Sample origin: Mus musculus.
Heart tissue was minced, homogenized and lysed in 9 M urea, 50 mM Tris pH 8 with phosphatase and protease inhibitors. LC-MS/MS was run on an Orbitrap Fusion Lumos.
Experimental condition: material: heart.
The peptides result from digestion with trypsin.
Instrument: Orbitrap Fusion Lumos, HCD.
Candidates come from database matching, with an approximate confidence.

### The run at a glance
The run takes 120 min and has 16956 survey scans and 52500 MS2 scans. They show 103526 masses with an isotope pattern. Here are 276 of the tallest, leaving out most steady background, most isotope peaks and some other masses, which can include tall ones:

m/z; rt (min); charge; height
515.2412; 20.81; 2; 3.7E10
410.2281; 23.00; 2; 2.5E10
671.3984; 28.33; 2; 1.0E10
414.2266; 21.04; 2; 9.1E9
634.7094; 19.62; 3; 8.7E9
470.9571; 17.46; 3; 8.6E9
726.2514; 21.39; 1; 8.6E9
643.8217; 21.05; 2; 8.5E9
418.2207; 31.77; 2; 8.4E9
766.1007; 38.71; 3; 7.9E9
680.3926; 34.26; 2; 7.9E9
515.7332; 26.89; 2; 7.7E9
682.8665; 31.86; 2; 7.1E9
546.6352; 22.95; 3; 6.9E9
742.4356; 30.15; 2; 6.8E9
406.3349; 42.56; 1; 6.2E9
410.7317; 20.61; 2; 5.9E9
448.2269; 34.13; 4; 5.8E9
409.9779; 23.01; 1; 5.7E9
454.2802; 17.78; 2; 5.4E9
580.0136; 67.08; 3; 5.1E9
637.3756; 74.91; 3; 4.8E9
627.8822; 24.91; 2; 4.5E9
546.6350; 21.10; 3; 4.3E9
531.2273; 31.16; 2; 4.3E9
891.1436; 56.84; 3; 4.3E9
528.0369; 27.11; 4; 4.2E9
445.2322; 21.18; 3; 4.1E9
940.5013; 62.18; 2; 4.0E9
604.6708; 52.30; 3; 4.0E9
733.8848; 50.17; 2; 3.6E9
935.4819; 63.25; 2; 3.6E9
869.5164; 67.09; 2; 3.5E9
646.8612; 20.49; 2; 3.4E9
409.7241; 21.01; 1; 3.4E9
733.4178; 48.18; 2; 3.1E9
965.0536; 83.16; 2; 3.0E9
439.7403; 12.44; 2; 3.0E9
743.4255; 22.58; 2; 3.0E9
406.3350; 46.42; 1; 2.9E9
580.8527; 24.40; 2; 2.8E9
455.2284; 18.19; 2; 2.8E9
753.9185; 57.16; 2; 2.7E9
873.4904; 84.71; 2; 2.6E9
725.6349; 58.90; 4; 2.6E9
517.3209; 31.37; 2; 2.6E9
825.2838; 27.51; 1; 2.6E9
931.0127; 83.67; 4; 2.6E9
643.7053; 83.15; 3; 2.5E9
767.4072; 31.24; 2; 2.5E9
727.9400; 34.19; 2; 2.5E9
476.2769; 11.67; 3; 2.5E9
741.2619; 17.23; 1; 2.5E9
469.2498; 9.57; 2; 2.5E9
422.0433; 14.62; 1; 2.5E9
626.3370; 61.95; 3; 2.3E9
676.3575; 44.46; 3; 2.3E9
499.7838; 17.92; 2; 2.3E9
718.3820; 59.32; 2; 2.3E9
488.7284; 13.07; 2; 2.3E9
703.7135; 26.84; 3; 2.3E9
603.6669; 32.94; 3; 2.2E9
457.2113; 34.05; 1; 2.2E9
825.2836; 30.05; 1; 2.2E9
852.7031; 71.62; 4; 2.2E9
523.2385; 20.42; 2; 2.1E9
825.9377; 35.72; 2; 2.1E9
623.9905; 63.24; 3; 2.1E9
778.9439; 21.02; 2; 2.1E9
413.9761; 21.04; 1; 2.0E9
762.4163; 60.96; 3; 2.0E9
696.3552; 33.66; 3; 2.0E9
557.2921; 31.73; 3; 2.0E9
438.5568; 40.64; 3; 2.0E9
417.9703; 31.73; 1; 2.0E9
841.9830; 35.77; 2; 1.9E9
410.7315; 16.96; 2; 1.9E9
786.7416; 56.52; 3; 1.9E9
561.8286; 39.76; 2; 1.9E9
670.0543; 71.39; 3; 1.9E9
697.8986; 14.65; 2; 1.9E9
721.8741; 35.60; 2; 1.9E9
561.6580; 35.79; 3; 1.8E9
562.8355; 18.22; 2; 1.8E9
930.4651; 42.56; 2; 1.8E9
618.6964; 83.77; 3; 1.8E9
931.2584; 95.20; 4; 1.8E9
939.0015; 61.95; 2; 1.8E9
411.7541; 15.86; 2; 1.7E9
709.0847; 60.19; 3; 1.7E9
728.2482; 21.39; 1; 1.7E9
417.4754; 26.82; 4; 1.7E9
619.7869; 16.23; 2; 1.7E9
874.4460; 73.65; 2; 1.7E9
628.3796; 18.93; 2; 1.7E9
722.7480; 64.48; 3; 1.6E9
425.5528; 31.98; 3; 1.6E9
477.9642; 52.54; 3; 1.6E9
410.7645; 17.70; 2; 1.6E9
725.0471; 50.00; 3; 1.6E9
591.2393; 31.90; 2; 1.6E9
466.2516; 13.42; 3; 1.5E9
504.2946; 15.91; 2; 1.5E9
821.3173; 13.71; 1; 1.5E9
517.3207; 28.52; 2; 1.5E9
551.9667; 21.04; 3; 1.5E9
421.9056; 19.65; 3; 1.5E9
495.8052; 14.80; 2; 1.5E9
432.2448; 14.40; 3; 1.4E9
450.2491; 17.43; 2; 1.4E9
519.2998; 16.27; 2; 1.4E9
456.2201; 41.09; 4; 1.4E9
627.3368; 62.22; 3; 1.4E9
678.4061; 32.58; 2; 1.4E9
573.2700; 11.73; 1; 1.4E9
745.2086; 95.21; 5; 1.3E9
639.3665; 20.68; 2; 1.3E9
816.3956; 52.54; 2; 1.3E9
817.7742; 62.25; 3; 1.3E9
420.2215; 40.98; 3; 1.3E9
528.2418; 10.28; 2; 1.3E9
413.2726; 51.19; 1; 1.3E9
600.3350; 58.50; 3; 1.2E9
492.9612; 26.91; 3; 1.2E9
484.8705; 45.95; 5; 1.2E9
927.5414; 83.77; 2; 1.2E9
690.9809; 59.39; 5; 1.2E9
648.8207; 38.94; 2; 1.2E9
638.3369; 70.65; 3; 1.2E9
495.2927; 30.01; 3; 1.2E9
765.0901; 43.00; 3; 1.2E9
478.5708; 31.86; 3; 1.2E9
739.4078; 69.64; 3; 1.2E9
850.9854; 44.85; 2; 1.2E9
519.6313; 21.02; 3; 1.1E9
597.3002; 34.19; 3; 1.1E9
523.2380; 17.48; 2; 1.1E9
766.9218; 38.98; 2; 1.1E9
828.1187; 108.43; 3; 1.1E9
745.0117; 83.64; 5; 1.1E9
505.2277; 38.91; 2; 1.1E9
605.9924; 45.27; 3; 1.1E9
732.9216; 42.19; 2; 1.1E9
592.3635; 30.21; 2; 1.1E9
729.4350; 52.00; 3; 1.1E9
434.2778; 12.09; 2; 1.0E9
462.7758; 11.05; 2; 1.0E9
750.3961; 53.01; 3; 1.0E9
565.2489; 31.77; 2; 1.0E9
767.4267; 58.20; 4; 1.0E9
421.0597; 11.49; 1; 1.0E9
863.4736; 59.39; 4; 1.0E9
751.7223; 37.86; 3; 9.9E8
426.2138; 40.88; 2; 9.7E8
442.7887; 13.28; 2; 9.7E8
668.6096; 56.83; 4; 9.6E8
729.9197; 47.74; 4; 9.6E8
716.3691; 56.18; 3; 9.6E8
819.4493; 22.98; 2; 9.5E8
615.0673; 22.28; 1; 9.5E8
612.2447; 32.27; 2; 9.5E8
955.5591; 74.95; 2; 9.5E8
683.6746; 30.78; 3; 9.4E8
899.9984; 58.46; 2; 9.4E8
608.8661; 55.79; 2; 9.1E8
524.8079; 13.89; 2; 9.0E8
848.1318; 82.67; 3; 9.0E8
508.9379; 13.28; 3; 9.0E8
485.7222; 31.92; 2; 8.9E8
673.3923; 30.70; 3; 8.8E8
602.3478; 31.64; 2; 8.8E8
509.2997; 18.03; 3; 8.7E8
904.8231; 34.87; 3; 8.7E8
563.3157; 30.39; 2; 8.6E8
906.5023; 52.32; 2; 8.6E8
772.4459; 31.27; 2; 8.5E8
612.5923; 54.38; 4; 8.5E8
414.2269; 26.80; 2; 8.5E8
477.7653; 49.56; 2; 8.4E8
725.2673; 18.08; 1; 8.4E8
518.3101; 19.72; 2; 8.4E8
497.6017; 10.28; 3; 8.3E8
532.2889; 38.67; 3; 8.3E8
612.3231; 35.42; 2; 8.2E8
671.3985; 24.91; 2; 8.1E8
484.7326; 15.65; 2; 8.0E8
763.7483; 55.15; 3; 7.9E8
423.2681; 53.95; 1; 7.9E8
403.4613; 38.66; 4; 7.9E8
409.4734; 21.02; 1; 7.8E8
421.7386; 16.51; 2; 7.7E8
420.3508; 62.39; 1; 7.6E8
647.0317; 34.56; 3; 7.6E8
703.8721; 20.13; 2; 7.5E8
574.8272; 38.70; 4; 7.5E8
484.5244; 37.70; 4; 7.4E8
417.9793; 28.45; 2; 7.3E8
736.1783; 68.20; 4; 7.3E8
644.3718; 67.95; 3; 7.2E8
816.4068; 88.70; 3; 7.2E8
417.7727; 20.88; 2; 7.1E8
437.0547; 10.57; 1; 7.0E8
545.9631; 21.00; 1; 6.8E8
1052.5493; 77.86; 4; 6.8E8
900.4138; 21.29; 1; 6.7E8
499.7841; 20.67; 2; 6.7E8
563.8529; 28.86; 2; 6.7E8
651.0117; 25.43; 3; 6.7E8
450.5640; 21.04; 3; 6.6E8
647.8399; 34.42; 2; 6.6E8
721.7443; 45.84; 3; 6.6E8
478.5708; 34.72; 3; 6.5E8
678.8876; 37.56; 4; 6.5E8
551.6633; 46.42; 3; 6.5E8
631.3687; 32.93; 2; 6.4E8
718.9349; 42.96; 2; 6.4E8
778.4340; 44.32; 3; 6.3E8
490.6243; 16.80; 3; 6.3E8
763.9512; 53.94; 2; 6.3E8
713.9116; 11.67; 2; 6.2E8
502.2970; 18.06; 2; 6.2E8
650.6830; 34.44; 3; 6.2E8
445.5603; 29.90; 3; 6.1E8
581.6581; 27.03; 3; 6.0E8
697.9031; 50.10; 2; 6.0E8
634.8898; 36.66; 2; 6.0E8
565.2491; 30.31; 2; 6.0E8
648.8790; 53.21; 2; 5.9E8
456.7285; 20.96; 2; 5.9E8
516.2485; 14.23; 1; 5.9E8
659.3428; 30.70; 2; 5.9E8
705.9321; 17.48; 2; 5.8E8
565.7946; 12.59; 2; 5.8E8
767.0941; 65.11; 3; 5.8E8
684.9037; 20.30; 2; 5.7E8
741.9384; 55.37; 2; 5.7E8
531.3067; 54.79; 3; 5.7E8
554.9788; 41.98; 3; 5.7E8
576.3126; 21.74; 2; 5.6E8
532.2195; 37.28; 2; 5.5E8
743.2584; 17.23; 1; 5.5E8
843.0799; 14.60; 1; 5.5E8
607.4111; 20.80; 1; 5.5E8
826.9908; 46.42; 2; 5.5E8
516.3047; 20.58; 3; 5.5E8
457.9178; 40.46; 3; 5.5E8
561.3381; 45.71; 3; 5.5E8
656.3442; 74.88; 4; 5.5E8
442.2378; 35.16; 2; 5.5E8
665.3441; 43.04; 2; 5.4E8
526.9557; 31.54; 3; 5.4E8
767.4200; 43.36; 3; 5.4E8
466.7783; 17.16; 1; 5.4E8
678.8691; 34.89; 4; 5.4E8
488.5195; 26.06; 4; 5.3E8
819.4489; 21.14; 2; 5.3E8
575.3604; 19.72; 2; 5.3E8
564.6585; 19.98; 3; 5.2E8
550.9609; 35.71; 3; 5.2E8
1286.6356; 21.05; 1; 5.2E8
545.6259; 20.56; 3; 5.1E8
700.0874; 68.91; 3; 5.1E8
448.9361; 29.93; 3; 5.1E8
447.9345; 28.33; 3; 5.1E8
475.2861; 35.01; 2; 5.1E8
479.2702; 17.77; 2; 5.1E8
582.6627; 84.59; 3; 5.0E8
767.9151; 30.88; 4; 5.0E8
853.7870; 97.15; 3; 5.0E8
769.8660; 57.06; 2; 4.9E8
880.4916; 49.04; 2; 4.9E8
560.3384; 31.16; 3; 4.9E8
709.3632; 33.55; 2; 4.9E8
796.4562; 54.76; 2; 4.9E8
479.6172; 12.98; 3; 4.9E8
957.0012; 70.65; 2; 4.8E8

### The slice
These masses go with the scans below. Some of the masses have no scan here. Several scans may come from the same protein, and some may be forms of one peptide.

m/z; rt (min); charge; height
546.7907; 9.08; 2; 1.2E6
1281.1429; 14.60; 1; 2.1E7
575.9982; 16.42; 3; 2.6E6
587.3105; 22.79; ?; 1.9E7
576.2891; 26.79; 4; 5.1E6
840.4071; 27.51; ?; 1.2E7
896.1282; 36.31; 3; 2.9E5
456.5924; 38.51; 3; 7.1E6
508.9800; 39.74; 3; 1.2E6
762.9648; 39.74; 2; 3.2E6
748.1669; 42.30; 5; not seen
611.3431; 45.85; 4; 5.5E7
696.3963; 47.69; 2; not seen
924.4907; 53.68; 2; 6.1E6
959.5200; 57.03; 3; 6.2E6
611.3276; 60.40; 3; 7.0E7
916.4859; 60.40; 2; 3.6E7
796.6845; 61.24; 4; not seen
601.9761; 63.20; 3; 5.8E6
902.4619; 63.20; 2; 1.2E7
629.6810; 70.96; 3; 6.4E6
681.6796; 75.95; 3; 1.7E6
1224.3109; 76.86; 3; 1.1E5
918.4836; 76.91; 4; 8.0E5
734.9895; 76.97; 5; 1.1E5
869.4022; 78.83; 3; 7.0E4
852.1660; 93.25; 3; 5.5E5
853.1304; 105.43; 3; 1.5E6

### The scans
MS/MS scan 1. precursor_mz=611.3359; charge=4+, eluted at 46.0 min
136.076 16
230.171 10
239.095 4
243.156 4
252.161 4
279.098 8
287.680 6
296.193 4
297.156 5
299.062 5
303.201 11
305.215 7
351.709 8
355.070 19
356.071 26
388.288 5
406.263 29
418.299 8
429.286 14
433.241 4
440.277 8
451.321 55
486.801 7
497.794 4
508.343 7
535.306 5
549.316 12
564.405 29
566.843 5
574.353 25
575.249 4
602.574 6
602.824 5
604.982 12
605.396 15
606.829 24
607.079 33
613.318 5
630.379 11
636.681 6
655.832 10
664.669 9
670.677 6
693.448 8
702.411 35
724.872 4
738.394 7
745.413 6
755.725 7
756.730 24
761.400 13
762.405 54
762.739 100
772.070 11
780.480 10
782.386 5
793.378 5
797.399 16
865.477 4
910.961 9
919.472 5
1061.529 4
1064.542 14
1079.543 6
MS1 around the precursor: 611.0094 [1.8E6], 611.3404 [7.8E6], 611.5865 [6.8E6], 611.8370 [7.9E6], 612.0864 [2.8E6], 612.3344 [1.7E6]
Peak annotations: {"y1+ +K(+304.21)": 451.321, "y2+ +G": 508.343, "y3+ +P": 605.396, "y3++": 303.201, "y8++": 566.843, "y11++ +ELD": 745.413, "y12+++ +R": 549.316, "y14+++ +FD": 636.681, "b1+ +(+304.21)-T": 406.263, "b2+ +E": 535.306, "b4+ +FD": 797.399, "b8++": 655.832, "b13++": 919.472, "b13+++": 613.318, "y4-NH3+": 702.411, "y4-NH3++": 351.709, "b6-H2O+": 1064.542, "b9-H2O++": 724.872, "b13-NH3++": 910.961, "precursor-H2O++++": 606.829, "precursor-NH3++++": 607.079, "intact tag": 305.215}
Sequence: (+304.21)-TEFDRELDRGSLNPGK(+304.21), probability 99%
From: Hexokinase-1 (Hk1, P17710)
Probable second peptide in the scan: (+304.21)-TPAQYDASELK(+304.21), 3+, precursor 611.01. Ions: y2+ 564.405, b3+ 574.353, y3+ 693.448, y4+ 780.480, b5+ 865.477

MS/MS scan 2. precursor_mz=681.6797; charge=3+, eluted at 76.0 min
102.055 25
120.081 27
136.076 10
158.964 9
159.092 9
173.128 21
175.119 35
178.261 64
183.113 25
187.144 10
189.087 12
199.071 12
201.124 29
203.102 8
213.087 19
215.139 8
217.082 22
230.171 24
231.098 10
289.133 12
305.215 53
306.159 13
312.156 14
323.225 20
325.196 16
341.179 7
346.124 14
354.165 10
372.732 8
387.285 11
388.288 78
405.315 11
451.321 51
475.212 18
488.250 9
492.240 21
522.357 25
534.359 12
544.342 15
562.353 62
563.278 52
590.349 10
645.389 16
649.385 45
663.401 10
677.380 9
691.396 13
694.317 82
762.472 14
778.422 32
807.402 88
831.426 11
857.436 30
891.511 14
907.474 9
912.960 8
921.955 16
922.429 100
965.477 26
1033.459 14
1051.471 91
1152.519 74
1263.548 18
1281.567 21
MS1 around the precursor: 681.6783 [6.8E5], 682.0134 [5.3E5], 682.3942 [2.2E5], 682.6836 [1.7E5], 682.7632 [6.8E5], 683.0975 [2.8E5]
Peak annotations: {"y1+ +R": 175.119, "y2+ +M": 306.159, "y3+ +W": 492.240, "y4+ +A": 563.278, "y5+ +M": 694.317, "y6+ +L": 807.402, "y7+ +D": 922.429, "y8+ +E": 1051.471, "y9+ +T": 1152.519, "y10+ +E": 1281.567, "y11++ +K(+304.21)": 857.436, "y12++ +E": 921.955, "y13++ +S": 965.477, "b2+ +LS": 201.124, "b4+ +EK(+304.21)": 762.472, "b5+ +E": 891.511, "y2-NH3+": 289.133, "y3-NH3+": 475.212, "y8-H2O+": 1033.459, "y10-H2O+": 1263.548, "y12-H2O++": 912.960, "b2-H2O+": 183.113, "b3-H2O+": 312.156, "b4-H2O++": 372.732, "a2+": 173.128, "int SE-CO": 189.087, "int SE-H2O": 199.071, "int ET-CO": 203.102, "int ET-H2O": 213.087, "int SE": 217.082, "int ET": 231.098, "int TED": 346.124, "int EK(+304.21)-CO": 534.359, "int EK(+304.21)-H2O": 544.342, "int EK(+304.21)": 562.353, "int K(+304.21)ET-H2O": 645.389, "int SEK(+304.21)": 649.385, "int K(+304.21)ET": 663.401, "int EK(+304.21)E": 691.396, "Imm-E": 102.055, "Imm-W": 159.092, "intact tag": 305.215}
Sequence: LSEK(+304.21)ETEDLMAWMR, probability 99%
From: Heat shock protein 75 kDa, mitochondrial (Trap1, Q9CQN1)

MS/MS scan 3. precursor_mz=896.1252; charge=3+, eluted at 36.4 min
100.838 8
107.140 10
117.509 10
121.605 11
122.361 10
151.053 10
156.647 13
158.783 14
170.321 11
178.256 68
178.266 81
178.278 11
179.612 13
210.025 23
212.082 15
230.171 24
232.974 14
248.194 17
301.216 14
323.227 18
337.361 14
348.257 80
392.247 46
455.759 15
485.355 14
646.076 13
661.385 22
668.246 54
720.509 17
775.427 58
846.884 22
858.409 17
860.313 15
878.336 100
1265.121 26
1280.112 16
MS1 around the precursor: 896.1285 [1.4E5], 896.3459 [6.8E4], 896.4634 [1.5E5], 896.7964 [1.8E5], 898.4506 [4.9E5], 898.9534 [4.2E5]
Peak annotations: {"y3+ +K(+304.21)IR": 720.509, "y14++": 858.409, "b1+ +(+304.21)-S": 392.247, "b4+ +PAT": 661.385, "b5+ +N": 775.427}
Sequence: (+304.21)-SPATNPVSSSGGGMSDDDK(+304.21)IR, probability 90%
From: Conserved oligomeric Golgi complex subunit 2 (Cog2, Q921L5)

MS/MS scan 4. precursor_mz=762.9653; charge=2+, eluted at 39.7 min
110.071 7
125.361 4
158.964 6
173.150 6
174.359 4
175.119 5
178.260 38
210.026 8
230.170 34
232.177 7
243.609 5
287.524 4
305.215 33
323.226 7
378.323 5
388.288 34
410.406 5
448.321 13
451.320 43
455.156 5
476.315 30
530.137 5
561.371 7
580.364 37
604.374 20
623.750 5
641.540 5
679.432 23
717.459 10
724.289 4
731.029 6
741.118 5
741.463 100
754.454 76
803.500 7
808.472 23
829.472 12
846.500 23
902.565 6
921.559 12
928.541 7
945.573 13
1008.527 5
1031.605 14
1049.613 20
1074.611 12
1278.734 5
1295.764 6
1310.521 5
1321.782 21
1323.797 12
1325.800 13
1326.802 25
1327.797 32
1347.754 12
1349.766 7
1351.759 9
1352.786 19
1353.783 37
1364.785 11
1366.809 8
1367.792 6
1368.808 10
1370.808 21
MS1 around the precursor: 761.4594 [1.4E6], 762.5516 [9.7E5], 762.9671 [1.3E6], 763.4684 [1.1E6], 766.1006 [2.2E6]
Peak annotations: {"y1+ +K(+304.21)": 451.320, "y2+ +E": 580.364, "y3+ +V": 679.432, "y4+ +E": 808.472, "y5+ +L": 921.559, "b2+ +(+304.21)-LW": 604.374, "b3+ +L": 717.459, "b4+ +E": 846.500, "b5+ +V": 945.573, "b6+ +E": 1074.611, "precursor-NH3++": 754.454, "intact tag": 305.215}
Sequence: (+304.21)-LWLEVEK(+304.21), probability 98%
From: Myomesin-3 (Myom3, A2ABU4)

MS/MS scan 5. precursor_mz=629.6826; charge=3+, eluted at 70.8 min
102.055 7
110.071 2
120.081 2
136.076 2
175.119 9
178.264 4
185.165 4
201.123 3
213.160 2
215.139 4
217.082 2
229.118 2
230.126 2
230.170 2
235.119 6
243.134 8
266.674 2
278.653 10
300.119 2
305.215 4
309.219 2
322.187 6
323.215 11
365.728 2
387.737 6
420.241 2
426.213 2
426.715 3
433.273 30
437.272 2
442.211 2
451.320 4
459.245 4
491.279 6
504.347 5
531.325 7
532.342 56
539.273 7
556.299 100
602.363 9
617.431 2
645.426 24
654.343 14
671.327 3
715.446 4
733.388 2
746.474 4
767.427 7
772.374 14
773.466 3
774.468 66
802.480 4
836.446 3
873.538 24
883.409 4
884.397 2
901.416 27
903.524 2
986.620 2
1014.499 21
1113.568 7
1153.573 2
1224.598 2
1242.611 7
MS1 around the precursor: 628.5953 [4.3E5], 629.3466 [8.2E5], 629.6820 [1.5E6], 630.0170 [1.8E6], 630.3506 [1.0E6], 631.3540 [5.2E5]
Peak annotations: {"y1+ +R": 175.119, "y2+ +F": 322.187, "y3+ +H": 459.245, "y3++": 230.126, "y4+ +P": 556.299, "y4++": 278.653, "y5+ +D": 671.327, "y6+ +T": 772.374, "y7+ +E": 901.416, "y8+ +L": 1014.499, "y9+ +V": 1113.568, "y10+ +E": 1242.611, "b1+ +(+304.21)-Q": 433.273, "b2+ +V": 532.342, "b3+ +I": 645.426, "b4+ +E": 774.468, "b5+ +V": 873.538, "b6+ +L": 986.620, "y4-NH3+": 539.273, "y7-H2O+": 883.409, "y7-NH3+": 884.397, "y10-H2O+": 1224.598, "a2+": 504.347, "a3+": 617.431, "a4+": 746.474, "int VI-CO": 185.165, "int EV-CO": 201.123, "int VI": 213.160, "int IE-CO": 215.139, "int TD": 217.082, "int EV": 229.118, "int PH": 235.119, "int IE": 243.134, "Imm-E": 102.055, "Imm-H": 110.071, "Imm-F": 120.081, "intact tag": 305.215}
Sequence: (+304.21)-QVIEVLETDPHFR, probability 99%
From: Nucleobindin-2 (Nucb2, P81117)
Probable second peptide in the scan: (+304.21)-DAYISETSIAGSVLR, 3+, precursor 629.35. Ions: b2+ 491.279, y5+ 531.325, y6+ 602.363, b3+ 654.343, y7+ 715.446, b4+ 767.427, y8+ 802.480, y9+ 903.524

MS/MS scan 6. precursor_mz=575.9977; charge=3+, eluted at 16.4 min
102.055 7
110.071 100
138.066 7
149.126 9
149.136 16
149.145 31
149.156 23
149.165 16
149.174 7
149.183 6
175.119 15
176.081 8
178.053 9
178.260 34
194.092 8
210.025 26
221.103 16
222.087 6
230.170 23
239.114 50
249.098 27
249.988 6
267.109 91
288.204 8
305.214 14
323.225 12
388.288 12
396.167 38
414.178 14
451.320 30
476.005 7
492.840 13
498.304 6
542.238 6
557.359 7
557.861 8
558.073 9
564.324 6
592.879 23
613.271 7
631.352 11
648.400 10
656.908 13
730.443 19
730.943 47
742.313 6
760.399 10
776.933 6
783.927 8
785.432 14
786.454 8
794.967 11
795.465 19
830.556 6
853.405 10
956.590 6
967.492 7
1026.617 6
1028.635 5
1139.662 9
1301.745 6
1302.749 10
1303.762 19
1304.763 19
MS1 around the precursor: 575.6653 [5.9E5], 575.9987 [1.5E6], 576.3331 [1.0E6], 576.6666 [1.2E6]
Peak annotations: {"y1+ +K(+304.21)": 451.320, "y3++ +TK(+304.21)": 492.840, "y4++ +E": 557.359, "y5++ +A": 592.879, "y6++ +Q": 656.908, "y7++ +F": 730.443, "y8++ +E": 794.967, "b2+ +HE": 267.109, "b3+ +F": 414.178, "b4+ +Q": 542.238, "b5+ +A": 613.271, "b6+ +E": 742.313, "y6-NH3++": 648.400, "y8-NH3++": 786.454, "b2-H2O+": 249.098, "b3-H2O+": 396.167, "a2+": 239.114, "Imm-E": 102.055, "Imm-H": 110.071, "intact tag": 305.214, "y4++ isotope": 557.861, "y8++ isotope": 795.465}
Sequence: HEFQAETK(+304.21)K(+304.21), probability 99%
From: Heat shock protein 75 kDa, mitochondrial (Trap1, Q9CQN1)

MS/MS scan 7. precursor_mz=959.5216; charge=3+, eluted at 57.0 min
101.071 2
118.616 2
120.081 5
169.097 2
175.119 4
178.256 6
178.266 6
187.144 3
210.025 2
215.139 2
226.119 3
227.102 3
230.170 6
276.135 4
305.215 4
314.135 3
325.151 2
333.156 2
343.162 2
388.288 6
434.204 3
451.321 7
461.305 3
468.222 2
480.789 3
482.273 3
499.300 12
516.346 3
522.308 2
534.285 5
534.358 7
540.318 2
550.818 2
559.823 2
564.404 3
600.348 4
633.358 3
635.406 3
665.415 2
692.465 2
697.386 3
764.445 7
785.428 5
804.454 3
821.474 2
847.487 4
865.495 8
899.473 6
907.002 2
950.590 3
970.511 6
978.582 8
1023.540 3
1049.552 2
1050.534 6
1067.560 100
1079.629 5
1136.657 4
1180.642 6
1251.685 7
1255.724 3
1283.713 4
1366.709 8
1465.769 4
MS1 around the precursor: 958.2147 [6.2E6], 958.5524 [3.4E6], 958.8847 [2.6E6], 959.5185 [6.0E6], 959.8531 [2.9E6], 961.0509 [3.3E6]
Peak annotations: {"y1+ +R": 175.119, "y4+ +PVQ": 499.300, "y5+ +T": 600.348, "y7+ +GQ": 785.428, "y8+ +N": 899.473, "y9+ +A": 970.511, "y10+ +P": 1067.560, "y10++": 534.285, "y11+ +I": 1180.642, "y12+ +A": 1251.685, "y13+ +D": 1366.709, "y14+ +V": 1465.769, "b2+ +TK(+304.21)": 534.358, "b3+ +T": 635.406, "b4+ +E": 764.445, "b5+ +T": 865.495, "b6+ +I": 978.582, "b7+ +T": 1079.629, "b7++": 540.318, "b8+ +G": 1136.657, "b9+ +F": 1283.713, "y4-NH3+": 482.273, "y10-H2O+": 1049.552, "y10-NH3+": 1050.534, "b2-H2O+": 516.346, "b5-H2O+": 847.487, "b6-H2O++": 480.789, "b8-H2O++": 559.823, "b9-H2O++": 633.358, "b10-H2O++": 697.386, "a6+": 950.590, "a9+": 1255.724, "int PA": 169.097, "int TI-CO": 187.144, "int TI": 215.139, "int FQ": 276.135, "int GFQ": 333.156, "int QVD": 343.162, "int TGFQ": 434.204, "int PANGQ": 468.222, "Imm-Q": 101.071, "Imm-F": 120.081, "intact tag": 305.215}
Sequence: TK(+304.21)TETITGFQVDAIPANGQTPVQR, probability 99%
From: Fibronectin (Fn1, P11276)

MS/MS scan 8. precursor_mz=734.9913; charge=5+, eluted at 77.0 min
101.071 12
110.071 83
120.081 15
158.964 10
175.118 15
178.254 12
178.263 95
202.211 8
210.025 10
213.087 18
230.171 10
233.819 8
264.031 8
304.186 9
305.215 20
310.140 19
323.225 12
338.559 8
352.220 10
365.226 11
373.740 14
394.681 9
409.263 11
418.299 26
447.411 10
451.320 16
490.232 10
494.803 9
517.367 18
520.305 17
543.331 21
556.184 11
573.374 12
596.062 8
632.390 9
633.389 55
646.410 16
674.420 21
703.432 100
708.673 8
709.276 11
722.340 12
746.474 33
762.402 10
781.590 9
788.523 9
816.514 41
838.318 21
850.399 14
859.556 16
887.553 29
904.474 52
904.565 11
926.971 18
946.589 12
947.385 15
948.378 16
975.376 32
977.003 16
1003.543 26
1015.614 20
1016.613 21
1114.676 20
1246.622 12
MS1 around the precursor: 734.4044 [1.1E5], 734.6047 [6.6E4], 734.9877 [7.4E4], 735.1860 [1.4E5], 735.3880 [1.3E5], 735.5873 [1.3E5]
Peak annotations: {"y1+ +R": 175.118, "y5+": 573.374, "y6+ +T": 674.420, "y8+ +DD": 904.474, "y9+ +V": 1003.543, "y11+ +DQ": 1246.622, "y17++": 926.971, "b2+ +(+304.21)-QS": 520.305, "b3+ +L": 633.389, "b4+ +I": 746.474, "b5+ +L": 859.556, "b6+ +S": 946.589, "int PPD": 310.140, "Imm-Q": 101.071, "intact tag": 305.215}
Sequence: (+304.21)-QSLILSTSQTTAPDAPPDPTVDQVDDTSIVVR, probability 90%
From: Fibronectin (Fn1, P11276)

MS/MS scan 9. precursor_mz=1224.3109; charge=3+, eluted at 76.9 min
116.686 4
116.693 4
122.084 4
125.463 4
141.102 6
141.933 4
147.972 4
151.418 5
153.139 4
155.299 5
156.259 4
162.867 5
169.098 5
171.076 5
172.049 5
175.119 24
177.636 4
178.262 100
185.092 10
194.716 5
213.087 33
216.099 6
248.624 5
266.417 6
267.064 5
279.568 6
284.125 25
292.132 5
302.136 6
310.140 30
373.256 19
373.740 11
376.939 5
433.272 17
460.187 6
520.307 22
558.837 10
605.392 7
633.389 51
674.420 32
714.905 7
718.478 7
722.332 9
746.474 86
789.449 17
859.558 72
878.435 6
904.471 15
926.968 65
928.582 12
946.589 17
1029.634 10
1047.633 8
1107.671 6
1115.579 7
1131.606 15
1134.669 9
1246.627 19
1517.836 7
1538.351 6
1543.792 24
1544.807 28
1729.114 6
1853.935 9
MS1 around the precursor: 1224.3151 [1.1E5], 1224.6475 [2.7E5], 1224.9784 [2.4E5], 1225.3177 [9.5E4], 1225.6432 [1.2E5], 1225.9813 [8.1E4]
Same neutral mass as scan 8, in a different charge state and at about the same time. Recurring here: that scan's b4+, b5+, b6+, y1+, y6+, y8+, y11+ and y17++.
Peak annotations: {"y1+ +R": 175.119, "y3+ +VV": 373.256, "y6+ +TSI": 674.420, "y7+ +D": 789.449, "y8+ +D": 904.471, "y10+ +QV": 1131.606, "y11+ +D": 1246.627, "y14+ +PTV": 1543.792, "y16++ +PD": 878.435, "y17++ +P": 926.968, "b1+ +(+304.21)-Q": 433.272, "b2+ +S": 520.307, "b3+ +L": 633.389, "b4+ +I": 746.474, "b5+ +L": 859.558, "b6+ +S": 946.589, "b7+ +T": 1047.633, "b8+ +S": 1134.669, "b6-H2O+": 928.582, "b7-H2O+": 1029.634, "b12-H2O+": 1517.836, "a3+": 605.392, "a4+": 718.478, "int AP-CO": 141.102, "int AP": 169.098, "int PD-CO": 185.092, "int PD": 213.087, "int SQ": 216.099, "int APD": 284.125, "int PPD": 310.140, "y14+ isotope": 1544.807}
Sequence: (+304.21)-QSLILSTSQTTAPDAPPDPTVDQVDDTSIVVR, probability 99%
From: Fibronectin (Fn1, P11276)

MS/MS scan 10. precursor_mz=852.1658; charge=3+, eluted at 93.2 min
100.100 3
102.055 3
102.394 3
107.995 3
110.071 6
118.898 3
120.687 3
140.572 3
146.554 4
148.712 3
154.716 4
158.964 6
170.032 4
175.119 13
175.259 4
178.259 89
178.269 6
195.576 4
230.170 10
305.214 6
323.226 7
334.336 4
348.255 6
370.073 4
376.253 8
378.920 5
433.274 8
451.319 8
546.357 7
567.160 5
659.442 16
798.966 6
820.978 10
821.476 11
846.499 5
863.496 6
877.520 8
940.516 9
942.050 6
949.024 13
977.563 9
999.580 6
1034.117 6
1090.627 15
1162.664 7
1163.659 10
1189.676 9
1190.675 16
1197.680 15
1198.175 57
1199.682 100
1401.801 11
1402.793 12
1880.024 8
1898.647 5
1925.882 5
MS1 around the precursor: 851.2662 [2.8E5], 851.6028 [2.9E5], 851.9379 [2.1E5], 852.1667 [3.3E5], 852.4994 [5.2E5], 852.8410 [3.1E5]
Peak annotations: {"y1+ +R": 175.119, "b1+ +(+304.21)-A": 376.253, "b2+ +G": 433.274, "b3+ +L": 546.357, "b4+ +L": 659.442, "b14++": 820.978, "b15++ +I": 877.520, "a1+": 348.255, "intact tag": 305.214, "b14++ isotope": 821.476}
Sequence: (+304.21)-AGLLPSGPRPGYVAIQALLSNR, probability 90%
From: NADPH:adrenodoxin oxidoreductase, mitochondrial (Fdxr, Q61578)

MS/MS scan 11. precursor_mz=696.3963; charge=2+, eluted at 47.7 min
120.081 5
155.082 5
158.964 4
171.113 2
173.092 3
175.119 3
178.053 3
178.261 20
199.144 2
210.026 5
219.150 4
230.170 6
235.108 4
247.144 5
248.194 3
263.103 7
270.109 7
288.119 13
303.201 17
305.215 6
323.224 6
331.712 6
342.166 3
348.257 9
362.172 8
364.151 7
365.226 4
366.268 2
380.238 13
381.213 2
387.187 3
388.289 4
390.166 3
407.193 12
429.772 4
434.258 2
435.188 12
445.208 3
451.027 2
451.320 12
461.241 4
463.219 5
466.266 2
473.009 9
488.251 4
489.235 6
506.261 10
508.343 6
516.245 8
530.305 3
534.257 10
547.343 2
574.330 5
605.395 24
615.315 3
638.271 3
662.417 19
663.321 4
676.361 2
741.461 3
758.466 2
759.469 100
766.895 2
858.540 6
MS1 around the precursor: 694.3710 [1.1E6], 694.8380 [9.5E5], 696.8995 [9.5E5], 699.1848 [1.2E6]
Peak annotations: {"y1+ +K(+304.21)": 451.320, "y2+ +G": 508.343, "y3+ +P": 605.395, "y4+ +G": 662.417, "y5+ +P": 759.469, "y5++": 380.238, "y6+ +V": 858.540, "y6++": 429.772, "b2+ +AT": 173.092, "b3+ +D": 288.119, "b4+ +F": 435.188, "b5+ +V": 534.257, "b2-H2O+": 155.082, "b3-H2O+": 270.109, "b5-H2O+": 516.245, "b6-H2O+": 615.315, "a4+": 407.193, "a5+": 506.261, "int VV": 199.144, "int FV-CO": 219.150, "int DF-CO": 235.108, "int FV": 247.144, "int DF": 263.103, "int DFV": 362.172, "int TDF": 364.151, "int DFVV": 461.241, "int TDFV": 463.219, "Imm-F": 120.081, "intact tag": 305.215}
Sequence: ATDFVVPGPGK(+304.21), probability 99%
From: Isocitrate dehydrogenase [NADP] cytoplasmic (Idh1, O88844)

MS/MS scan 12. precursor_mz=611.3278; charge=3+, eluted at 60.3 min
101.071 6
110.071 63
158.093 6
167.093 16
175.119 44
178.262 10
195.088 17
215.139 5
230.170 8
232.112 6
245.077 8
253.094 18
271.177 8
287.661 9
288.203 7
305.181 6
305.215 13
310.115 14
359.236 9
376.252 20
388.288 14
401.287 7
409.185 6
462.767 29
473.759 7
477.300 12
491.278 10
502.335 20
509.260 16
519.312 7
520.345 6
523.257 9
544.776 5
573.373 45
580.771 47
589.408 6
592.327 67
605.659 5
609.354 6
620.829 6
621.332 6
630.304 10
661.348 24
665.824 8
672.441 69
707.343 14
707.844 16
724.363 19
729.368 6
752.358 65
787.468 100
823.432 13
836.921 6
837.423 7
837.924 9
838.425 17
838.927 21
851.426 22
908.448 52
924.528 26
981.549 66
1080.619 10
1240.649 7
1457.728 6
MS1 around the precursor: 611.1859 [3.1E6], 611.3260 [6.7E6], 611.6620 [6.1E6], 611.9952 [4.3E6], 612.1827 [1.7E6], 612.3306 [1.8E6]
Peak annotations: {"y1+ +R": 175.119, "y2+ +L": 288.203, "y3+ +L": 401.287, "y4+ +T": 502.335, "y5+ +A": 573.373, "y6+ +V": 672.441, "y7+ +D": 787.468, "y8+ +H": 924.528, "y8++": 462.767, "y9+ +G": 981.549, "y9++": 491.278, "y10+ +V": 1080.619, "y11+ +C(+57.02)": 1240.649, "y11++": 620.829, "b1+ +(+304.21)-A": 376.252, "b2+ +T": 477.300, "b3+ +D": 592.327, "b4+ +C(+57.02)": 752.358, "b5+ +V": 851.426, "b6+ +G": 908.448, "b7++ +H": 523.257, "b8++ +D": 580.771, "b9++ +V": 630.304, "b10++ +A": 665.824, "y1-NH3+": 158.093, "y2-NH3+": 271.177, "b11-H2O++": 707.343, "a4+": 724.363, "a5+": 823.432, "int GH-CO": 167.093, "int GH": 195.088, "int TL": 215.139, "int HD": 253.094, "int GHD": 310.115, "int VGHD": 409.185, "Imm-H": 110.071, "intact tag": 305.215, "y11++ isotope": 621.332, "b11-H2O++ isotope": 707.844}
Sequence: (+304.21)-ATDC(+57.02)VGHDVATLLR, probability 99%
From: Hexokinase-1 (Hk1, P17710)

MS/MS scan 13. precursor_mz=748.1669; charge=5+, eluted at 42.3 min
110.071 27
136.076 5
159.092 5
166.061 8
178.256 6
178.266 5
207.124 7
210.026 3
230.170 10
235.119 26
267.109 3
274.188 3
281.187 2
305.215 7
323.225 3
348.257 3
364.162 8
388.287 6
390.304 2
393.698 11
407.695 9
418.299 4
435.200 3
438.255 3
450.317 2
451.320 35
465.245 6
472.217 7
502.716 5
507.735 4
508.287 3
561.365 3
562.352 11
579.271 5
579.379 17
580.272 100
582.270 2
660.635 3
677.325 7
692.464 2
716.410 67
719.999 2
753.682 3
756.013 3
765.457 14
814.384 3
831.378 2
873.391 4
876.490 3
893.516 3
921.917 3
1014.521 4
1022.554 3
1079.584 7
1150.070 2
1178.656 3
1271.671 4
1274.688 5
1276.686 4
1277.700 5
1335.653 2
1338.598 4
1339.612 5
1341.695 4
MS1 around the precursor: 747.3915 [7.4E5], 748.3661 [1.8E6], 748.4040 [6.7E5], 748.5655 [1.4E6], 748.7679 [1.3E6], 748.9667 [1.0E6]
Peak annotations: {"y1+ +K(+304.21)": 451.320, "y2+ +Q": 579.379, "y3+ +W": 765.457, "y4+ +Q": 893.516, "y5+ +E": 1022.554, "y6+ +G": 1079.584, "y7+ +V": 1178.656, "b1+ +(+304.21)-C(+57.02)": 465.245, "b2+ +D": 580.272, "b3+ +P": 677.325, "b4+ +H": 814.384, "b4++": 407.695, "b5++ +E": 472.217, "b6++ +A": 507.735, "b13+++": 719.999, "b14+++ +T": 753.682, "y2-H2O+": 561.365, "y2-NH3+": 562.352, "y4-NH3+": 876.490, "int PH-CO": 207.124, "int PH": 235.119, "int HE": 267.109, "int PHE": 364.162, "int PHEA": 435.200, "Imm-H": 110.071, "Imm-Y": 136.076, "Imm-W": 159.092, "intact tag": 305.215}
Sequence: (+304.21)-C(+57.02)DPHEATC(+57.02)YDDGK(+304.21)TYHVGEQWQK(+304.21), probability 99%
From: Fibronectin (Fn1, P11276)

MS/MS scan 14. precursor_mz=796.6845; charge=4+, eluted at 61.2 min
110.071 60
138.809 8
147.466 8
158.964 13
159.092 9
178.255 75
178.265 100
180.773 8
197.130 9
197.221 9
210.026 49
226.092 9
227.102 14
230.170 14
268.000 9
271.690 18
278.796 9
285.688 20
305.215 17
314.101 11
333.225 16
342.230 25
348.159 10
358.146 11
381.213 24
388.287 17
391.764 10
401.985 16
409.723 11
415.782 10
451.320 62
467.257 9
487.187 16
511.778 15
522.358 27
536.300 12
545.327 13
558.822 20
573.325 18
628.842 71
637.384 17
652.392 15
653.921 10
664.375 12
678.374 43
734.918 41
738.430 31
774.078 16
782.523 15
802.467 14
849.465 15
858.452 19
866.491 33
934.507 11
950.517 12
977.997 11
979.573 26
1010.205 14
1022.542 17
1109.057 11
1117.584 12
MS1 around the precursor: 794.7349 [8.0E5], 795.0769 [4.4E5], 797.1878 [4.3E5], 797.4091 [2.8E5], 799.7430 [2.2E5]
Peak annotations: {"y1+ +K(+304.21)": 451.320, "y2+ +A": 522.358, "y3+ +D": 637.384, "y4+ +T": 738.430, "y5+ +Q": 866.491, "y6+ +L": 979.573, "y7++ +H": 558.822, "y12++": 858.452, "b2++ +HK(+304.21)": 285.688, "b3++ +L": 342.230, "b4+ +V": 782.523, "b4++": 391.764, "b6++ +C(+57.02)E": 536.300, "b8++ +GQ": 628.842, "b9++ +V": 678.374, "b10++ +L": 734.918, "y5-NH3+": 849.465, "b3-H2O++": 333.225, "int PE": 227.102, "int PEM": 358.146, "int PEME": 487.187, "Imm-H": 110.071, "intact tag": 305.215}
Sequence: HK(+304.21)LVC(+57.02)EGQVLPEMEIHLQTDAK(+304.21), probability 99%
From: Heat shock protein 75 kDa, mitochondrial (Trap1, Q9CQN1)

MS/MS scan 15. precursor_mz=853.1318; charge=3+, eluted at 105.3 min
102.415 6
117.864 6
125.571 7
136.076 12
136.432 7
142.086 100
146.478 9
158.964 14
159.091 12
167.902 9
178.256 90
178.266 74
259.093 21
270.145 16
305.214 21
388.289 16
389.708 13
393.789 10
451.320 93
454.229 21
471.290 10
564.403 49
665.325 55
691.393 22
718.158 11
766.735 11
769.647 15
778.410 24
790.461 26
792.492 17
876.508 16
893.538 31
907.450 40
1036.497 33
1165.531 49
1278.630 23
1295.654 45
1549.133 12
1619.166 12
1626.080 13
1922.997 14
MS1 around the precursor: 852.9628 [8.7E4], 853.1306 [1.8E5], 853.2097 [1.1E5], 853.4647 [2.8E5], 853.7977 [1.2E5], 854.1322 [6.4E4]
Peak annotations: none made
Sequence: no reliable match

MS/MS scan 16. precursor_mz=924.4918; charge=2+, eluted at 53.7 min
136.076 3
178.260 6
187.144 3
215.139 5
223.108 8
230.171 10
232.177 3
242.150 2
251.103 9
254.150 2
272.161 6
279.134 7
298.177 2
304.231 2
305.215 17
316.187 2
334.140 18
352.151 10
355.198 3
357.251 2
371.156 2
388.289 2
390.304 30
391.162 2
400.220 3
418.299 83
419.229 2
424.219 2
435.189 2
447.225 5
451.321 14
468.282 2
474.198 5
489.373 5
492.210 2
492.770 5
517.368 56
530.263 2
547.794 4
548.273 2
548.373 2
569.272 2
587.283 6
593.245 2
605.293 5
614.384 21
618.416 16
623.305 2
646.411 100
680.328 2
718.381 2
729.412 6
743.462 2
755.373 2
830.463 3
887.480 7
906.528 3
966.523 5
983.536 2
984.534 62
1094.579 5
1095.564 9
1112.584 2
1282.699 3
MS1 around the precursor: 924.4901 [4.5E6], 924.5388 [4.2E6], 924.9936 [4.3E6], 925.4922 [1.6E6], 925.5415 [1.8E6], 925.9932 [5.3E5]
Peak annotations: {"y1+ +K(+304.21)": 451.321, "y2+ +Y": 614.384, "y3+ +D": 729.412, "y4+ +T": 830.463, "y5+ +G": 887.480, "y6+ +P": 984.534, "y7+ +Q": 1112.584, "y9+ +GL": 1282.699, "b2+ +SY": 251.103, "b3+ +T": 352.151, "b6+ +ITG": 623.305, "y6-H2O+": 966.523, "y7-H2O+": 1094.579, "y7-NH3+": 1095.564, "y7-H2O++": 547.794, "b3-H2O+": 334.140, "b4-H2O+": 447.225, "b5-H2O+": 548.273, "b6-H2O+": 605.293, "b7-H2O+": 718.381, "a2+": 223.108, "int ITG-H2O": 254.150, "int ITG": 272.161, "int TIT-H2O": 298.177, "int TIT": 316.187, "int PGTD": 371.156, "int TGLQ": 400.220, "Imm-Y": 136.076, "intact tag": 305.215}
Sequence: SYTITGLQPGTDYK(+304.21), probability 99%
From: Fibronectin (Fn1, P11276)

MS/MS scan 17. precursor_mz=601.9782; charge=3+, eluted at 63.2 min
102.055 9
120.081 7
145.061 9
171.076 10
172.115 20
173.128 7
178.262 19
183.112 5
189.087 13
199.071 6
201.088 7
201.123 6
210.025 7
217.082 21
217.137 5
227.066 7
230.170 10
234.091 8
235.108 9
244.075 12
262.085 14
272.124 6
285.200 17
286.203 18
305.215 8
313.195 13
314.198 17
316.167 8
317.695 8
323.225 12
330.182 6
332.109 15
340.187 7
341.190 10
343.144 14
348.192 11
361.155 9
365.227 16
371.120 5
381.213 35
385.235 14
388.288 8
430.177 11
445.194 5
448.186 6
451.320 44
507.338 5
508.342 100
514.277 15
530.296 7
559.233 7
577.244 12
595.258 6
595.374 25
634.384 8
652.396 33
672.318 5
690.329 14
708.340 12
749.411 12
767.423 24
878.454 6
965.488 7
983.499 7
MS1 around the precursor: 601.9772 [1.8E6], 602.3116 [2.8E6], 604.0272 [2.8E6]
Peak annotations: {"y1+ +K(+304.21)": 451.320, "y2+ +G": 508.342, "y3+ +S": 595.374, "y4+ +G": 652.396, "y5+ +D": 767.423, "y7+ +SE": 983.499, "b2+ +C(+57.02)T": 262.085, "b3+ +V": 361.155, "b4+ +S": 448.186, "b5+ +F": 595.258, "b6+ +L": 708.340, "y4-H2O+": 634.384, "y4-H2O++": 317.695, "y5-H2O+": 749.411, "y6-H2O+": 878.454, "y7-H2O+": 965.488, "b2-H2O+": 244.075, "b3-H2O+": 343.144, "b4-H2O+": 430.177, "b5-H2O+": 577.244, "b6-H2O+": 690.329, "a2+": 234.091, "int GS": 145.061, "int TV-CO": 173.128, "int TV-H2O": 183.112, "int SE-CO": 189.087, "int SE-H2O": 199.071, "int TV": 201.123, "int SE": 217.082, "int SF": 235.108, "int SFL-H2O": 330.182, "int SED": 332.109, "int SFL": 348.192, "int LSED": 445.194, "Imm-E": 102.055, "Imm-F": 120.081, "intact tag": 305.215}
Sequence: C(+57.02)TVSFLLSEDGSGK(+304.21), probability 99%
From: Hexokinase-1 (Hk1, P17710)

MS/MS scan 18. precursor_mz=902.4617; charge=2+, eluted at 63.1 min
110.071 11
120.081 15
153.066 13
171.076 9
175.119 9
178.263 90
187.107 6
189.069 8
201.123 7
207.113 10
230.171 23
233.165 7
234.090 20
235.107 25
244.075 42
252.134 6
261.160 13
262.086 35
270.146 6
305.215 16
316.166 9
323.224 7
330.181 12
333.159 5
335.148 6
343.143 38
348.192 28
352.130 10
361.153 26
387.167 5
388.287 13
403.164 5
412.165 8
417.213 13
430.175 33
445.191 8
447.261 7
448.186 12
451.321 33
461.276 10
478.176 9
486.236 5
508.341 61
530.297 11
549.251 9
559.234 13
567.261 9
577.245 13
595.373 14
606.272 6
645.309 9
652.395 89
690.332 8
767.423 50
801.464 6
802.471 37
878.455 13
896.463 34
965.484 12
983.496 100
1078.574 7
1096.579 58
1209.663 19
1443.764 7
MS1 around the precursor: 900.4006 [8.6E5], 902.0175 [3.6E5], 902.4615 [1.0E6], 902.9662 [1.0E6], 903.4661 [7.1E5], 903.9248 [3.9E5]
The same neutral mass as scan 17, at another charge and at about the same time. Shared peaks include that scan's b3+, b4+, y1+, y2+, y3+, y4+, y5+ and y7+.
Peak annotations: {"y1+ +K(+304.21)": 451.321, "y2+ +G": 508.341, "y3+ +S": 595.373, "y4+ +G": 652.395, "y5+ +D": 767.423, "y6+ +E": 896.463, "y7+ +S": 983.496, "y8+ +L": 1096.579, "y9+ +L": 1209.663, "y11+ +SF": 1443.764, "b2+ +C(+57.02)T": 262.086, "b3+ +V": 361.153, "b4+ +S": 448.186, "y6-H2O+": 878.455, "y7-H2O+": 965.484, "y8-H2O+": 1078.574, "b2-H2O+": 244.075, "b3-H2O+": 343.143, "b4-H2O+": 430.175, "b5-H2O+": 577.245, "b6-H2O+": 690.332, "a2+": 234.090, "a3+": 333.159, "int VS": 187.107, "int TV": 201.123, "int SF-CO": 207.113, "int FL-CO": 233.165, "int SF": 235.107, "int FL": 261.160, "int SFL-H2O": 330.181, "int SFL": 348.192, "int LSED": 445.191, "int VSFL": 447.261, "int SFLL": 461.276, "Imm-F": 120.081, "intact tag": 305.215}
Sequence: C(+57.02)TVSFLLSEDGSGK(+304.21), probability 99%
From: Hexokinase-1 (Hk1, P17710)

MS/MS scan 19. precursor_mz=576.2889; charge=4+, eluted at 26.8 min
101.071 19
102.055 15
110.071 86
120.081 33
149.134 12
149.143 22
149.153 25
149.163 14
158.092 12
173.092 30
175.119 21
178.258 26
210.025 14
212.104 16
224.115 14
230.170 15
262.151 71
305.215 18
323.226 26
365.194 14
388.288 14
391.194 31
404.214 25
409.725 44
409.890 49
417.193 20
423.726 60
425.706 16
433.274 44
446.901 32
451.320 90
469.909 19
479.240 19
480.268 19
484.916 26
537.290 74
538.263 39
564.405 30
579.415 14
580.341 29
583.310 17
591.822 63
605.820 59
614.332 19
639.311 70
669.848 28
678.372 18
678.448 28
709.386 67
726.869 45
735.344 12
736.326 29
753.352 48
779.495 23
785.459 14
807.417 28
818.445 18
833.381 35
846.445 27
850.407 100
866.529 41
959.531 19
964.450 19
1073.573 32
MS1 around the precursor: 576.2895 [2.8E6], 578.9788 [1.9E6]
Peak annotations: {"y1+ +R": 175.119, "y2+ +S": 262.151, "y3+ +E": 391.194, "y4+ +F": 538.263, "y5+ +T": 639.311, "y6+ +N": 753.352, "y7+ +P": 850.407, "y7++": 425.706, "y8+ +N": 964.450, "b1+ +(+304.21)-Q": 433.274, "b2+ +F": 580.341, "b3+ +E": 709.386, "b4+ +H": 846.445, "b4++": 423.726, "b5+ +L": 959.531, "b5++": 480.268, "b6+ +N": 1073.573, "b6++": 537.290, "b7++ +H": 605.820, "b7+++": 404.214, "b8++ +Q": 669.848, "b8+++": 446.901, "b9++ +N": 726.869, "b9+++": 484.916, "y1-NH3+": 158.092, "y6-H2O+": 735.344, "y6-NH3+": 736.326, "y7-NH3+": 833.381, "y7-NH3++": 417.193, "a4+": 818.445, "int NP": 212.104, "int HLN": 365.194, "Imm-Q": 101.071, "Imm-E": 102.055, "Imm-H": 110.071, "Imm-F": 120.081, "intact tag": 305.215}
Sequence: (+304.21)-QFEHLNHQNPNTFESR, probability 99%
From: Nucleobindin-2 (Nucb2, P81117)

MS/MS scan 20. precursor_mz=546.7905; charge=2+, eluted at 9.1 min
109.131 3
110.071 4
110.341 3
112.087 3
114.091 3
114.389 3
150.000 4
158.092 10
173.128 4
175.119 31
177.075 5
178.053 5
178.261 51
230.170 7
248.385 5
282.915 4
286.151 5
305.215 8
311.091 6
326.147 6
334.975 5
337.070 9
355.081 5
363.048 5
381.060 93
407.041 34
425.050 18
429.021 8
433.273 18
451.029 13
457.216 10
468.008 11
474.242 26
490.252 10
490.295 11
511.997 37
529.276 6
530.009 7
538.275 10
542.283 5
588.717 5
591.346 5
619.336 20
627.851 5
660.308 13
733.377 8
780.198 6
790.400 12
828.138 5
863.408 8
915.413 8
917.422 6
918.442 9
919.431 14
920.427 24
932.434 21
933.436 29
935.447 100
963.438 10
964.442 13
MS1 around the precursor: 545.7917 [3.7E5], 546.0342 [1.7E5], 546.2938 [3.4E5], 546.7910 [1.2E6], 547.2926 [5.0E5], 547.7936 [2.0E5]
Peak annotations: {"y1+ +R": 175.119, "y4+ +NGQ": 474.242, "y6+ +GE": 660.308, "b1+ +(+304.21)-Q": 433.273, "b2+ +G": 490.295, "b3+ +E": 619.336, "b4+ +N": 733.377, "b5+ +G": 790.400, "y1-NH3+": 158.092, "y2-NH3+": 286.151, "y4-NH3+": 457.216, "a3+": 591.346, "precursor-NH3++": 538.275, "Imm-R-NH3": 112.087, "intact tag": 305.215}
Sequence: (+304.21)-QGENGQR, probability 80%
From: Fibronectin (Fn1, P11276), if the peptide is right

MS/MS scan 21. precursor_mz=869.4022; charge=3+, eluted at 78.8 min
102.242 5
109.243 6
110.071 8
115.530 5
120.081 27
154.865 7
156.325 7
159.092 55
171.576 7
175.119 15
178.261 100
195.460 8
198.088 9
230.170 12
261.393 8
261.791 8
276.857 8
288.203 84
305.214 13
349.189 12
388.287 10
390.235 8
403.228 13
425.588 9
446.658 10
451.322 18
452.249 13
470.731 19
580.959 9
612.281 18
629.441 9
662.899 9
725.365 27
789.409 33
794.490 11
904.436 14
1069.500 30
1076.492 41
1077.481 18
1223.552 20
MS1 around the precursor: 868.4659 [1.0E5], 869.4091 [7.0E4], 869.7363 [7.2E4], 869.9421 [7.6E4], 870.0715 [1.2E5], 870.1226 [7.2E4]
Peak annotations: {"y1+ +R": 175.119, "y2+ +I": 288.203, "y3+ +D": 403.228, "y7+": 789.409, "y8+ +D": 904.436, "y10+ +GD": 1076.492, "y11+ +F": 1223.552, "b1+ +(+304.21)-M(+15.99)": 452.249, "b2+ +C(+57.02)": 612.281, "b3+ +I": 725.365, "b6+ +NTE": 1069.500, "Imm-F": 120.081, "Imm-W": 159.092, "intact tag": 305.214}
Sequence: (+304.21)-M(+15.99)C(+57.02)INTEWGAFGDDGSLEDIR, probability 99%
From: Hexokinase-1 (Hk1, P17710)

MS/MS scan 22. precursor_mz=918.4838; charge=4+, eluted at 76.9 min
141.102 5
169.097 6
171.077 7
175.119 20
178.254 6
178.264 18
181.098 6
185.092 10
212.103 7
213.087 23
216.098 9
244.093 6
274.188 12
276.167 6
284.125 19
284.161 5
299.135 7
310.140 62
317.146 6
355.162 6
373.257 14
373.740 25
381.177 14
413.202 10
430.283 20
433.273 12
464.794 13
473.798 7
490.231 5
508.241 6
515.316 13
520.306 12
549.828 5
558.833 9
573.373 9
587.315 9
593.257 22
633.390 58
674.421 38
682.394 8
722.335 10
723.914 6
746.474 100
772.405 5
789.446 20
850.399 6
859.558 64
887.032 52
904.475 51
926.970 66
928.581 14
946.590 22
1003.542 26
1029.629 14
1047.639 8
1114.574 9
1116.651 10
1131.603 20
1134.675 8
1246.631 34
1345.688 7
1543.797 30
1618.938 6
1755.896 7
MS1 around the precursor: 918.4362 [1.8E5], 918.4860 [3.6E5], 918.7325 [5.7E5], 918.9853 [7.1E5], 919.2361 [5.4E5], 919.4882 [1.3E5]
Same neutral mass as scan 9, in a different charge state and at about the same time. Shared peaks include scan 9's y3+, y6+, y7+, y8+, y10+, y11+, y14+ and y17++.
Peak annotations: {"y1+ +R": 175.119, "y2+ +V": 274.188, "y3+ +V": 373.257, "y5+ +SI": 573.373, "y6+ +T": 674.421, "y7+ +D": 789.446, "y8+ +D": 904.475, "y9+ +V": 1003.542, "y10+ +Q": 1131.603, "y11+ +D": 1246.631, "y12+ +V": 1345.688, "y14+ +PT": 1543.797, "y14++": 772.405, "y17++ +PPD": 926.970, "b1+ +(+304.21)-Q": 433.273, "b2+ +S": 520.306, "b3+ +L": 633.390, "b4+ +I": 746.474, "b5+ +L": 859.558, "b6+ +S": 946.590, "b7+ +T": 1047.639, "b8+ +S": 1134.675, "y10-NH3+": 1114.574, "b6-H2O+": 928.581, "b7-H2O+": 1029.629, "b8-H2O+": 1116.651, "int AP-CO": 141.102, "int AP": 169.097, "int PD-CO": 185.092, "int PD": 213.087, "int SQ": 216.098, "int DQ": 244.093, "int APD": 284.125, "int TSQ-H2O": 299.135, "int PPD": 310.140, "int TSQ": 317.146, "int APDA": 355.162, "int PDAP": 381.177, "int DPTV": 413.202, "int PPDPT": 508.241, "int PDAPPD": 593.257}
Sequence: (+304.21)-QSLILSTSQTTAPDAPPDPTVDQVDDTSIVVR, probability 99%
From: Fibronectin (Fn1, P11276)

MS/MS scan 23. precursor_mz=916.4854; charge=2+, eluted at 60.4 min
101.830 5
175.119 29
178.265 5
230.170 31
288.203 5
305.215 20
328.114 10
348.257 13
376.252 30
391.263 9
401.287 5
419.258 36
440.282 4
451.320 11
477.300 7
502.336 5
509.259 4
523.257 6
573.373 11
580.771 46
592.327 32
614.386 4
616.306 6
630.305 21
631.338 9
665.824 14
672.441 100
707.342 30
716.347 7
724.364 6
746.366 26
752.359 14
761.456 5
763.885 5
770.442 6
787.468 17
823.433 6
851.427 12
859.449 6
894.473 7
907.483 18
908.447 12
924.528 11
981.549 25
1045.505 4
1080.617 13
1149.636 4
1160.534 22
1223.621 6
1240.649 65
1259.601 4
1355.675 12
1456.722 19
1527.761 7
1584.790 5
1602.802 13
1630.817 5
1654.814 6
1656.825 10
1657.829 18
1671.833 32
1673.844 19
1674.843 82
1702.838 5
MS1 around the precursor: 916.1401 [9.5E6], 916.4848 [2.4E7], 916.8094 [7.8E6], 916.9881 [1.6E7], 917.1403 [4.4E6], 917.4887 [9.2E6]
The same neutral mass as scan 12, at another charge and at about the same time. The peaks in common include that scan's y4+, y5+, y6+, y7+, y8+, y9+, y10+ and y11+.
Peak annotations: {"y1+ +R": 175.119, "y2+ +L": 288.203, "y3+ +L": 401.287, "y4+ +T": 502.336, "y5+ +A": 573.373, "y6+ +V": 672.441, "y7+ +D": 787.468, "y8+ +H": 924.528, "y9+ +G": 981.549, "y10+ +V": 1080.617, "y11+ +C(+57.02)": 1240.649, "y12+ +D": 1355.675, "y13+ +T": 1456.722, "b1+ +(+304.21)-A": 376.252, "b2+ +T": 477.300, "b3+ +D": 592.327, "b4+ +C(+57.02)": 752.359, "b5+ +V": 851.427, "b6+ +G": 908.447, "b7+ +H": 1045.505, "b7++": 523.257, "b8+ +D": 1160.534, "b8++": 580.771, "b9+ +V": 1259.601, "b9++": 630.305, "b10++ +A": 665.824, "b11++ +T": 716.347, "y7-NH3+": 770.442, "y11-NH3+": 1223.621, "b11-H2O++": 707.342, "b12-H2O++": 763.885, "a1+": 348.257, "a4+": 724.364, "a5+": 823.433, "precursor-H2O++": 907.483, "intact tag": 305.215}
Sequence: (+304.21)-ATDC(+57.02)VGHDVATLLR, probability 99%
From: Hexokinase-1 (Hk1, P17710)

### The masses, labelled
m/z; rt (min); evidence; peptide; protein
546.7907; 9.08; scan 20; (+304.21)-QGENGQR (uncertain); Fn1, if the peptide is right
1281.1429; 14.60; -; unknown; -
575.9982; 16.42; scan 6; HEFQAETK(+304.21)K(+304.21); Trap1
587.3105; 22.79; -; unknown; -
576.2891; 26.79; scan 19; (+304.21)-QFEHLNHQNPNTFESR; Nucb2
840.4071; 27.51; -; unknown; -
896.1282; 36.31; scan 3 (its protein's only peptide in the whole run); (+304.21)-SPATNPVSSSGGGMSDDDK(+304.21)IR; Cog2 (rests on one peptide)
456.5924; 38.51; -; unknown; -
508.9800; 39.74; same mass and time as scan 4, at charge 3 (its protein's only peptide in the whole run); (+304.21)-LWLEVEK(+304.21); Myom3 (rests on one peptide)
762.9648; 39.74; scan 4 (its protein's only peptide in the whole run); (+304.21)-LWLEVEK(+304.21); Myom3 (rests on one peptide)
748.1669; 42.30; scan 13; (+304.21)-C(+57.02)DPHEATC(+57.02)YDDGK(+304.21)TYHVGEQWQK(+304.21); Fn1
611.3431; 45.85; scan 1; (+304.21)-TEFDRELDRGSLNPGK(+304.21); Hk1
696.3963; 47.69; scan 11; ATDFVVPGPGK(+304.21); Idh1
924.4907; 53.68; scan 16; SYTITGLQPGTDYK(+304.21); Fn1
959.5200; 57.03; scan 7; TK(+304.21)TETITGFQVDAIPANGQTPVQR; Fn1
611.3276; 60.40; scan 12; (+304.21)-ATDC(+57.02)VGHDVATLLR; Hk1
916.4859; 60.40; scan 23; (+304.21)-ATDC(+57.02)VGHDVATLLR; Hk1
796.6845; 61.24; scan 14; HK(+304.21)LVC(+57.02)EGQVLPEMEIHLQTDAK(+304.21); Trap1
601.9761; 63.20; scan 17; C(+57.02)TVSFLLSEDGSGK(+304.21); Hk1
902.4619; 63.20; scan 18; C(+57.02)TVSFLLSEDGSGK(+304.21); Hk1
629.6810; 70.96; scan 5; (+304.21)-QVIEVLETDPHFR; Nucb2
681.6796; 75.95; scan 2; LSEK(+304.21)ETEDLMAWMR; Trap1
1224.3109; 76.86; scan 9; (+304.21)-QSLILSTSQTTAPDAPPDPTVDQVDDTSIVVR; Fn1
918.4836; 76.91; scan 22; (+304.21)-QSLILSTSQTTAPDAPPDPTVDQVDDTSIVVR; Fn1
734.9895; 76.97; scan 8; (+304.21)-QSLILSTSQTTAPDAPPDPTVDQVDDTSIVVR; Fn1
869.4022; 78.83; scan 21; (+304.21)-M(+15.99)C(+57.02)INTEWGAFGDDGSLEDIR; Hk1
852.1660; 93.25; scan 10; (+304.21)-AGLLPSGPRPGYVAIQALLSNR; Fdxr
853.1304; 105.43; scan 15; unknown; -

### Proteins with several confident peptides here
- Scans 1, 12, 17, 18, 21 and 23: 4 peptides of Hexokinase-1 (Hk1, P17710). These scans cover residues 311-346, 681-694 and 942-955 of its 974 residues.
- Scans 2, 6 and 14: 3 peptides of Heat shock protein 75 kDa, mitochondrial (Trap1, Q9CQN1). These scans cover residues 90-98, 131-152 and 576-589 of its 706 residues.
- Scans 5 and 19: 2 peptides of Nucleobindin-2 (Nucb2, P81117). These scans cover residues 60-72 and 138-153 of its 420 residues.
- Scans 7, 8, 9, 13, 16 and 22: 4 peptides of Fibronectin (Fn1, P11276). These scans cover residues 798-829, 1926-1949, 1957-1970 and 2378-2400 of its 2477 residues. Scan 20 may belong here too.